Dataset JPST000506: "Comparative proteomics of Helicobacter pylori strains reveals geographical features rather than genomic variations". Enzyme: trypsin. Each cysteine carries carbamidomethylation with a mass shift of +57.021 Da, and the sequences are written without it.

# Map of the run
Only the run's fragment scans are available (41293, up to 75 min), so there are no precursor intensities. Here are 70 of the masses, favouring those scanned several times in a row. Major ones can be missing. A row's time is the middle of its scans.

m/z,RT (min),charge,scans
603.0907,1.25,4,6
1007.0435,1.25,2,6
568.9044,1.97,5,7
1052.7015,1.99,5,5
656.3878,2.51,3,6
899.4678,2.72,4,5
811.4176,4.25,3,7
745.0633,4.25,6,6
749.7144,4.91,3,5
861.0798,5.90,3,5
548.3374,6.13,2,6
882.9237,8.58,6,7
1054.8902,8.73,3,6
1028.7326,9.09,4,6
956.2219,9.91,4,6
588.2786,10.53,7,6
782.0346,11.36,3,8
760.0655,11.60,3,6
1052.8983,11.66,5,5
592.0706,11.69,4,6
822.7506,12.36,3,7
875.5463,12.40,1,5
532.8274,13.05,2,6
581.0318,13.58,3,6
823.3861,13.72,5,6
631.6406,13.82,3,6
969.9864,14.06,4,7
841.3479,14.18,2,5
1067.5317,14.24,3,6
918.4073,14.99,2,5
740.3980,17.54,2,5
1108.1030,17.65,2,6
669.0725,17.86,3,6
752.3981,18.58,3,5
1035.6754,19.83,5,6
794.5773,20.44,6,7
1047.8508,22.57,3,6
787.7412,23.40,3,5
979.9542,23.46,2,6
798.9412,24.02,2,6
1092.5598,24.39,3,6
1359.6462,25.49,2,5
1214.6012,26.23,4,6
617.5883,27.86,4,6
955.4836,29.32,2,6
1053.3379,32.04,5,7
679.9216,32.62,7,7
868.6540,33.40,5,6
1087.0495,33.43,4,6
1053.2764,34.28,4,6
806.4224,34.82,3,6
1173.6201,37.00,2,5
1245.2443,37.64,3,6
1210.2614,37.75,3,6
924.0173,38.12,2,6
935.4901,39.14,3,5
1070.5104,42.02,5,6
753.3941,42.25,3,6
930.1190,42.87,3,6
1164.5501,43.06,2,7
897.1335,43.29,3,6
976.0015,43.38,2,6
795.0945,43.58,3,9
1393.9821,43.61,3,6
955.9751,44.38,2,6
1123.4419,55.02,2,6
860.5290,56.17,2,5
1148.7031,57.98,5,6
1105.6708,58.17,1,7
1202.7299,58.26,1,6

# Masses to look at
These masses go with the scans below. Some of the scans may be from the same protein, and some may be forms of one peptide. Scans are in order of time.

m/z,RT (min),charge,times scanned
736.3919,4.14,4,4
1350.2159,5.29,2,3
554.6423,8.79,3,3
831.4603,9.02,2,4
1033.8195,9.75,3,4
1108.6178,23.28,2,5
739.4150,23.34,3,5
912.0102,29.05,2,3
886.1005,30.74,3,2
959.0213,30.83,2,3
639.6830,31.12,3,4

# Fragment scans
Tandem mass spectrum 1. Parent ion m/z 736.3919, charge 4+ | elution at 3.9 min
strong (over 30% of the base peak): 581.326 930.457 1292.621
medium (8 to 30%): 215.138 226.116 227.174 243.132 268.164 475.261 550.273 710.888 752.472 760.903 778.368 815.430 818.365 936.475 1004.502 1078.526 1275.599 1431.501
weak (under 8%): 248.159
Labelled peaks: 248.159 (y2+ +TK), 581.326 (y5+ +GYL), 815.430 (y7+ +YA), 930.457 (y8+ +D), 1292.621 (y11+ +NTF), 752.472 (b7+), 1275.599 (y11-NH3+), 226.116 (b2-H2O+), 710.888 (b13-H2O++), 760.903 (b14-NH3++), 215.138 (int LT), 227.174 (int IL), 268.164 (int PAV)
Peptide: DKKPAVILDLDETVLNTFDYAGYLTK
Assignment confidence: uncertain, 60%
Other candidates: n/a
From: 5'-nucleotidase, lipoprotein e(P4) family (EC547_04530, A0AB37V017), if the peptide is right

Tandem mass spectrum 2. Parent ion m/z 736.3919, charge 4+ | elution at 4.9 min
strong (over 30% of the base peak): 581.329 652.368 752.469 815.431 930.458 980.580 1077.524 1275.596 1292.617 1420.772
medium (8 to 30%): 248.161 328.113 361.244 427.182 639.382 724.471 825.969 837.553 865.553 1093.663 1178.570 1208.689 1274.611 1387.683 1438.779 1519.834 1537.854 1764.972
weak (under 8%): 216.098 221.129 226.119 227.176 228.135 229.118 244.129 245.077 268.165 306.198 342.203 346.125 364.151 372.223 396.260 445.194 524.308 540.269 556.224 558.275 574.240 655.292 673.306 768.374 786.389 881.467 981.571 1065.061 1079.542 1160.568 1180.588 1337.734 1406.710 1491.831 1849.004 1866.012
Labelled peaks: 248.161 (y2+ +TK), 361.244 (y3+ +L), 524.308 (y4+ +Y), 581.329 (y5+ +G), 652.368 (y6+ +A), 815.431 (y7+ +Y), 930.458 (y8+ +D), 1077.524 (y9+ +F), 1178.570 (y10+ +T), 1292.617 (y11+ +N), 244.129 (b2+ +DK), 372.223 (b3+ +K), 639.382 (b6+ +PAV), 752.469 (b7+ +I), 865.553 (b8+ +L), 980.580 (b9+ +D), 1093.663 (b10+ +L), 1208.689 (b11+ +D), 1337.734 (b12+ +E), 1438.779 (b13+ +T), 1537.854 (b14+ +V), 825.969 (b15++ +L), 1764.972 (b16+ +N), 1866.012 (b17+ +T), 1160.568 (y10-H2O+), 1274.611 (y11-H2O+), 1275.596 (y11-NH3+), 1387.683 (y12-H2O+), 226.119 (b2-H2O+), 1420.772 (b13-H2O+), 1519.834 (b14-H2O+), 1849.004 (b17-NH3+), 724.471 (a7+), 837.553 (a8+), 216.098 (int NT), 227.176 (int IL), 228.135 (int LN), 229.118 (int LD), 245.077 (int DE), 268.165 (int PAV), 328.113 (int DET-H2O), 342.203 (int ILD), 346.125 (int DET), 364.151 (int TFD), 396.260 (int KPAV), 445.194 (int DETV), 981.571 (b9+ iso1)
Peptide: DKKPAVILDLDETVLNTFDYAGYLTK
Assignment confidence: secure, 99%
Other candidates: n/a
From: 5'-nucleotidase, lipoprotein e(P4) family (EC547_04530, A0AB37V017)

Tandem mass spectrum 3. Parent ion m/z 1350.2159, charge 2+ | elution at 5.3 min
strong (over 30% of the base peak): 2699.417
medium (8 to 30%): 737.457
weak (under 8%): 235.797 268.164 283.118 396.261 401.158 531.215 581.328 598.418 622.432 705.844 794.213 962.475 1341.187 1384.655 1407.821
Compared with scan 2, this peptide measures about 243.12 Da lighter. Shared peaks include scan 2's y5+. Moved by the same mass: scan 2's b6+ to 396.261 (b4+ here), b8+ to 622.432 (b6+ here), b9+ to 737.457 (b7+ here).
Labelled peaks: 581.328 (y5+), 396.261 (b4+), 622.432 (b6+ +IL), 737.457 (b7+ +D), 1407.821 (b13+), 1341.187 (precursor-H2O++), 2699.417 (precursor+), 268.164 (int PAV)
Peptide: KPAVILDLDETVLNTFDYAGYLTK
Assignment confidence: uncertain, 60%
Other candidates: n/a
From: 5'-nucleotidase, lipoprotein e(P4) family (EC547_04530, A0AB37V017), if the peptide is right

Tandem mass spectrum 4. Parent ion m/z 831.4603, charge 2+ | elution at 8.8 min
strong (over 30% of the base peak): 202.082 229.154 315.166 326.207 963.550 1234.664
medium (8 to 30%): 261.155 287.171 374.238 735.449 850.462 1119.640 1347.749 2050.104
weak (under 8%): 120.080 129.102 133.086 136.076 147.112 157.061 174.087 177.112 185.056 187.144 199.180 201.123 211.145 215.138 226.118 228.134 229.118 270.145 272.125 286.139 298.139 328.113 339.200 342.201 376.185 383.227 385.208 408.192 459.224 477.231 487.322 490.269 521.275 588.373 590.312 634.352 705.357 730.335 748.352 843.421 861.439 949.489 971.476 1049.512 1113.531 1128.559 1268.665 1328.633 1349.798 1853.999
Labelled peaks: 147.112 (y1+ +K), 261.155 (y2+ +N), 374.238 (y3+ +L), 487.322 (y4+ +L), 588.373 (y5+ +T), 850.462 (y7+ +DF), 963.550 (y8+ +L), 1119.640 (y10+ +GV), 1234.664 (y11+ +D), 1347.749 (y12+ +L), 202.082 (b2+ +SN), 315.166 (b3+ +L), 129.102 (y1-H2O+), 185.056 (b2-NH3+), 298.139 (b3-NH3+), 174.087 (a2+), 287.171 (a3+), 187.144 (int TL-CO), 201.123 (int LD-CO), 215.138 (int TL), 228.134 (int NL), 229.118 (int LD), 272.125 (int DGV), 286.139 (int LDG), 342.201 (int LLD), 376.185 (int LDF), 385.208 (int LDGV), 477.231 (int LDFT), 120.080 (imm. F)
Peptide: SNLLDGVLDFTLLNK
Assignment confidence: secure, 99%
Other candidates: n/a
From: a variant or close relative of Outer membrane protein (HGK51_05195, A0ABD7CDV8)

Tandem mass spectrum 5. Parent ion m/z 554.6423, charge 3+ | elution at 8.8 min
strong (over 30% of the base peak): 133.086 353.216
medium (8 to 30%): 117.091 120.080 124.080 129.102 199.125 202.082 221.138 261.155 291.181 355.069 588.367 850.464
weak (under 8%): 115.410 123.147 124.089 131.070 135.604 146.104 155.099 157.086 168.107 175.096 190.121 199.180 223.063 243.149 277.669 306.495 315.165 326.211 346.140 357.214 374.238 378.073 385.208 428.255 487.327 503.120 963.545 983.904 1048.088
The same neutral mass as scan 4, at another charge and at about the same time. The peaks in common include scan 4's b2+, b3+, y2+, y3+, y4+, y5+, y7+ and y8+.
Labelled peaks: 261.155 (y2+ +NK), 374.238 (y3+ +L), 487.327 (y4+ +L), 588.367 (y5+ +T), 850.464 (y7+ +DF), 963.545 (y8+ +L), 202.082 (b2+ +SN), 315.165 (b3+ +L), 428.255 (b4+ +L), 129.102 (y1-H2O+), 357.214 (y3-NH3+), 120.080 (imm. F)
Peptide: SNLLDGVLDFTLLNK
Assignment confidence: secure, 99%
Other candidates: n/a
From: a variant or close relative of Outer membrane protein (HGK51_05195, A0ABD7CDV8)

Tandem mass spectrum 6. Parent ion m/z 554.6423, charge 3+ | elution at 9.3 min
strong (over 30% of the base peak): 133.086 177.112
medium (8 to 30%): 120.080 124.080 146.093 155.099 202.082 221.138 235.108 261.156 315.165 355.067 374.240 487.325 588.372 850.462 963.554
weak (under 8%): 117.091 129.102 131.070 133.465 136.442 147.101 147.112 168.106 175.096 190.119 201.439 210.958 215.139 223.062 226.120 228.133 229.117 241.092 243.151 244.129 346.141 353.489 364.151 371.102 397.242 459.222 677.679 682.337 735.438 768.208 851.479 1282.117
The same precursor as scan 5. Shared peaks include scan 5's b2+, b3+, y2+, y3+, y4+, y5+, y7+ and y8+.
Labelled peaks: 147.112 (y1+ +K), 261.156 (y2+ +N), 374.240 (y3+ +L), 487.325 (y4+ +L), 588.372 (y5+ +T), 735.438 (y6+ +F), 850.462 (y7+ +D), 963.554 (y8+ +L), 202.082 (b2+ +SN), 315.165 (b3+ +L), 129.102 (y1-H2O+), 244.129 (y2-NH3+), 682.337 (b7-NH3+), 346.141 (int DFT-H2O), 364.151 (int DFT), 120.080 (imm. F), 851.479 (y7+ iso1)
Peptide: SNLLDGVLDFTLLNK
Assignment confidence: secure, 99%
Other candidates: n/a
From: a variant or close relative of Outer membrane protein (HGK51_05195, A0ABD7CDV8)

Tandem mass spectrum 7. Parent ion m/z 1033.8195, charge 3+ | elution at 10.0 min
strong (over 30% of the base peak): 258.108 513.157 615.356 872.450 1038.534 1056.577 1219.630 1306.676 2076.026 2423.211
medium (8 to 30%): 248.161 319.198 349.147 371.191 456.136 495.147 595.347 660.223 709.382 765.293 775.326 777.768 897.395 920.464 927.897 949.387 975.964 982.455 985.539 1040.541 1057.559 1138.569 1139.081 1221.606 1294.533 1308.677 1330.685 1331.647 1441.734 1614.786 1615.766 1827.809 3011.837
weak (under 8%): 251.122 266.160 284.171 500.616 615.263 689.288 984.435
Labelled peaks: 248.161 (y2+ +TK), 319.198 (y3+ +A), 595.347 (y5+ +YL), 709.382 (y6+ +N), 872.450 (y7+ +Y), 985.539 (y8+ +I), 1056.577 (y9+ +A), 1219.630 (y10+ +Y), 1306.676 (y11+ +S), 949.387 (b7+), 897.395 (b15++), 775.326 (b13-NH3++), 251.122 (a2+)
Peptide: FMEQFHESEQTATNISYAIYNYLATK
Assignment confidence: probable, 90%
Other candidates: n/a
From: Uncharacterized protein (BIZ48_06295, A0A1Q9J8C9)

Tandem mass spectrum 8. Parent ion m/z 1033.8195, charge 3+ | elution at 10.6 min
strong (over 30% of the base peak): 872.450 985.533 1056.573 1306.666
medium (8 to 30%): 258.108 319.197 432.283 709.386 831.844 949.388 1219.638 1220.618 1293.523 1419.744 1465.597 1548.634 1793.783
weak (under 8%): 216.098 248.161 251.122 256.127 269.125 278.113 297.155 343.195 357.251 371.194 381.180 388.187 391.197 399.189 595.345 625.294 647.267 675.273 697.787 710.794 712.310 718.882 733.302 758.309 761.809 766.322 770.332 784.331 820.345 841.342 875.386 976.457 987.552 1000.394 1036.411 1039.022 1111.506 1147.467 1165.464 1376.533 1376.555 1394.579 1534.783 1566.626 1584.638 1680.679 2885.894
Same precursor as scan 7. Shared peaks include that scan's y3+, y5+, y6+, y7+, y8+, y9+, y10+ and y11+.
Labelled peaks: 248.161 (y2+ +TK), 319.197 (y3+ +A), 432.283 (y4+ +L), 595.345 (y5+ +Y), 709.386 (y6+ +N), 872.450 (y7+ +Y), 985.533 (y8+ +I), 1056.573 (y9+ +A), 1219.638 (y10+ +Y), 1306.666 (y11+ +S), 1419.744 (y12+ +I), 820.345 (b6+), 949.388 (b7+ +E), 1036.411 (b8+ +S), 1165.464 (b9+ +E), 1293.523 (b10+ +Q), 647.267 (b10++), 1394.579 (b11+ +T), 697.787 (b11++), 1465.597 (b12+ +A), 733.302 (b12++), 1680.679 (b14+ +TN), 1793.783 (b15+ +I), 1147.467 (b9-H2O+), 1376.555 (b11-H2O+), 1548.634 (b13-H2O+), 831.844 (b14-H2O++), 251.122 (a2+), 216.098 (int TN), 258.108 (int EQ), 278.113 (int YN), 388.187 (int TATN), 391.197 (int IYN)
Peptide: FMEQFHESEQTATNISYAIYNYLATK
Assignment confidence: secure, 99%
Other candidates: n/a
From: Uncharacterized protein (BIZ48_06295, A0A1Q9J8C9)

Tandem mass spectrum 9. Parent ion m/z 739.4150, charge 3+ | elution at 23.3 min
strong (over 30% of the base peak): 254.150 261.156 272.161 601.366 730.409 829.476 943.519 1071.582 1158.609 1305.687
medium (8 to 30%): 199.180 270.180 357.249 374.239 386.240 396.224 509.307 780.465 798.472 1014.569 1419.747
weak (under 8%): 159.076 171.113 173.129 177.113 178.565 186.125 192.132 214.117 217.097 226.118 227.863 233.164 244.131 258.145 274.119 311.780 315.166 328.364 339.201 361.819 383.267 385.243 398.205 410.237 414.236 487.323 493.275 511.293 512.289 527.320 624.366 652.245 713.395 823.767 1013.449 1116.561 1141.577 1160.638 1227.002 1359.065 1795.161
Labelled peaks: 261.156 (y2+ +NK), 374.239 (y3+ +L), 487.323 (y4+ +L), 601.366 (y5+ +N), 730.409 (y6+ +E), 829.476 (y7+ +V), 943.519 (y8+ +N), 1071.582 (y10+ +GA), 1158.609 (y11+ +S), 1305.687 (y12+ +F), 159.076 (b2+ +AS), 272.161 (b3+ +L), 385.243 (b4+ +I), 798.472 (b9+), 244.131 (y2-NH3+), 1141.577 (y11-NH3+), 254.150 (b3-H2O+), 511.293 (b6-H2O+), 624.366 (b7-H2O+), 780.465 (b9-H2O+), 357.249 (a4+), 171.113 (int IG), 186.125 (int NV-CO), 214.117 (int NV), 258.145 (int IGS), 270.180 (int IGV), 315.166 (int GSIG), 383.267 (int IGVI)
Peptide: ASLIGSIGVIFSGANVENLLNK
Assignment confidence: secure, 99%
Other candidates: n/a
From: Signal peptide peptidase SppA (sppA, A0AAW9KAS4)

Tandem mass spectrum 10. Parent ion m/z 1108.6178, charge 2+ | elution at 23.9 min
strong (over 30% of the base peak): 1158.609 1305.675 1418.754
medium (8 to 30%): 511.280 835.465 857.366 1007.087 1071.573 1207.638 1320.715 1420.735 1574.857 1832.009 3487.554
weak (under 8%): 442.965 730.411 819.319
Same neutral mass as scan 9, at another charge. The peaks in common include scan 9's y6+, y10+, y11+ and y12+.
Labelled peaks: 730.411 (y6+), 1071.573 (y10+), 1158.609 (y11+ +S), 1305.675 (y12+ +F), 1418.754 (y13+ +I), 1574.857 (y15+ +GV), 1832.009 (y18+ +GSI), 835.465 (y16-H2O++), 511.280 (b6-H2O+)
Peptide: ASLIGSIGVIFSGANVENLLNK
Assignment confidence: probable, 90%
Other candidates: n/a
From: Signal peptide peptidase SppA (sppA, A0AAW9KAS4)

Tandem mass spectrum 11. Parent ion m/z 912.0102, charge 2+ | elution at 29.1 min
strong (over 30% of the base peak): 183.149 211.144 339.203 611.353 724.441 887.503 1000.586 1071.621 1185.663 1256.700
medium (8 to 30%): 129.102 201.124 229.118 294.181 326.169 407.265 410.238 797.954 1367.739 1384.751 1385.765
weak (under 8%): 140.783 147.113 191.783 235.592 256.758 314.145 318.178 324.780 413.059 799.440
Labelled peaks: 147.113 (y1+ +K), 294.181 (y2+ +F), 407.265 (y3+ +L), 611.353 (y5+ +GF), 724.441 (y6+ +L), 887.503 (y7+ +Y), 1000.586 (y8+ +L), 1071.621 (y9+ +A), 1185.663 (y10+ +N), 1256.700 (y11+ +A), 1384.751 (y12+ +Q), 797.954 (y14++ +PL), 229.118 (b2+ +DL), 326.169 (b3+ +P), 129.102 (y1-H2O+), 1367.739 (y12-NH3+), 201.124 (a2+), 183.149 (int LP-CO), 211.144 (int LP), 314.145 (int QAN), 318.178 (int LGF), 339.203 (int PLQ), 410.238 (int PLQA)
Peptide: DLPLQANALYLGFLFK
Assignment confidence: secure, 99%
Other candidates: n/a
From: Biotin--[acetyl-CoA-carboxylase] ligase (F7218_06265, A0A7K1P179)

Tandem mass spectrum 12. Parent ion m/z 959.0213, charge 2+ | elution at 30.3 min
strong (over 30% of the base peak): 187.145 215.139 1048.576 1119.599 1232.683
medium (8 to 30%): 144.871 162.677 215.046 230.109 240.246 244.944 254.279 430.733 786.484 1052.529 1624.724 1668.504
Labelled peaks: 786.484 (y7+), 1048.576 (y9+ +FD), 1119.599 (y10+ +A), 1232.683 (y11+ +L), 215.139 (b2+ +TI), 187.145 (a2+)
Peptide: TIADNGLLAFDALVENLK
Assignment confidence: probable, 90%
Other candidates: n/a
From: Nickel-dependent hydrogenase large subunit (HG562_03740, A0AAE7P6V7)

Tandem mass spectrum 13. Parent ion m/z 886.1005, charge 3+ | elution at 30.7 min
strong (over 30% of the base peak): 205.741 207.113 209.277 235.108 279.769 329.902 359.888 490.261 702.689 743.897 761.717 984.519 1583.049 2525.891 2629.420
Labelled peaks: 984.519 (y7+), 743.897 (y11++), 235.108 (b2+ +AY), 207.113 (a2+)
Peptide: AYFLEQSDSEIFELIFEEYKR
Assignment confidence: uncertain, 60%
Other candidates: n/a
From: a variant or close relative of Serine hydroxymethyltransferase (glyA, P56089), if the peptide is right

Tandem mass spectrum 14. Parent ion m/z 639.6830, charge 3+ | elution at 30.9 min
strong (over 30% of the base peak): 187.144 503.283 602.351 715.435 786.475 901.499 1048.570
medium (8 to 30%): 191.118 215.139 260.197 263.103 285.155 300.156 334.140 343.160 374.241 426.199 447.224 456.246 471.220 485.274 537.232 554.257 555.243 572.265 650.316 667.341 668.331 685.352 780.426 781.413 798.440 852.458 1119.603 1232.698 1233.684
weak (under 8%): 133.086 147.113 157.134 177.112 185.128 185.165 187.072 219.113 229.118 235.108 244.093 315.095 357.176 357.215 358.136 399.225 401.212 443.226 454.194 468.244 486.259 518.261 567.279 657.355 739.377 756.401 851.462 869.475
Same neutral mass as scan 12, at another charge. Shared peaks include that scan's b2+, y7+, y9+, y10+ and y11+.
Labelled peaks: 147.113 (y1+ +K), 260.197 (y2+ +L), 374.241 (y3+ +N), 503.283 (y4+ +E), 602.351 (y5+ +V), 715.435 (y6+ +L), 786.475 (y7+ +A), 901.499 (y8+ +D), 1048.570 (y9+ +F), 1119.603 (y10+ +A), 1232.698 (y11+ +L), 215.139 (b2+ +TI), 572.265 (b6+), 685.352 (b7+ +L), 798.440 (b8+ +L), 869.475 (b9+ +A), 357.215 (y3-NH3+), 485.274 (y4-H2O+), 486.259 (y4-NH3+), 554.257 (b6-H2O+), 555.243 (b6-NH3+), 667.341 (b7-H2O+), 668.331 (b7-NH3+), 780.426 (b8-H2O+), 781.413 (b8-NH3+), 851.462 (b9-H2O+), 187.144 (a2+), 657.355 (a7+), 157.134 (int IA-CO), 185.128 (int IA), 187.072 (int AD), 191.118 (int AF-CO), 219.113 (int AF), 229.118 (int VE), 235.108 (int FD-CO), 244.093 (int EN), 263.103 (int FD), 285.155 (int NGL), 300.156 (int IAD), 334.140 (int AFD), 343.160 (int VEN), 357.176 (int ENL), 358.136 (int ADNG), 399.225 (int DALV), 447.224 (int LAFD), 456.246 (int LVEN), 1233.684 (y11+ iso1)
Peptide: TIADNGLLAFDALVENLK
Assignment confidence: secure, 99%
Other candidates: n/a
From: Nickel-dependent hydrogenase large subunit (HG562_03740, A0AAE7P6V7)

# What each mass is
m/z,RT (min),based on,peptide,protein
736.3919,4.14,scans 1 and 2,DKKPAVILDLDETVLNTFDYAGYLTK,"5'-nucleotidase, lipoprotein e(P4) family (A0AB37V017)"
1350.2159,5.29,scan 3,KPAVILDLDETVLNTFDYAGYLTK (uncertain),"5'-nucleotidase, lipoprotein e(P4) family (A0AB37V017), if the peptide is right"
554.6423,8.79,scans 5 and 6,SNLLDGVLDFTLLNK,a variant or close relative of Outer membrane protein (A0ABD7CDV8)
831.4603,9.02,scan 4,SNLLDGVLDFTLLNK,a variant or close relative of Outer membrane protein (A0ABD7CDV8)
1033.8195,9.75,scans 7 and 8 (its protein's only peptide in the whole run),FMEQFHESEQTATNISYAIYNYLATK,Uncharacterized protein (A0A1Q9J8C9) (rests on one peptide)
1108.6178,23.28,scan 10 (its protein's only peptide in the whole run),ASLIGSIGVIFSGANVENLLNK,sppA (rests on one peptide)
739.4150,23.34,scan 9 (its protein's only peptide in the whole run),ASLIGSIGVIFSGANVENLLNK,sppA (rests on one peptide)
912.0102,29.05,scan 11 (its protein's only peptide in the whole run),DLPLQANALYLGFLFK,Biotin--[acetyl-CoA-carboxylase] ligase (A0A7K1P179) (rests on one peptide)
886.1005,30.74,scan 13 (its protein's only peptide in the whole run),AYFLEQSDSEIFELIFEEYKR (uncertain),"a variant or close relative of glyA, if the peptide is right (rests on one peptide)"
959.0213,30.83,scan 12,TIADNGLLAFDALVENLK,Nickel-dependent hydrogenase large subunit (A0AAE7P6V7)
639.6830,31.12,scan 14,TIADNGLLAFDALVENLK,Nickel-dependent hydrogenase large subunit (A0AAE7P6V7)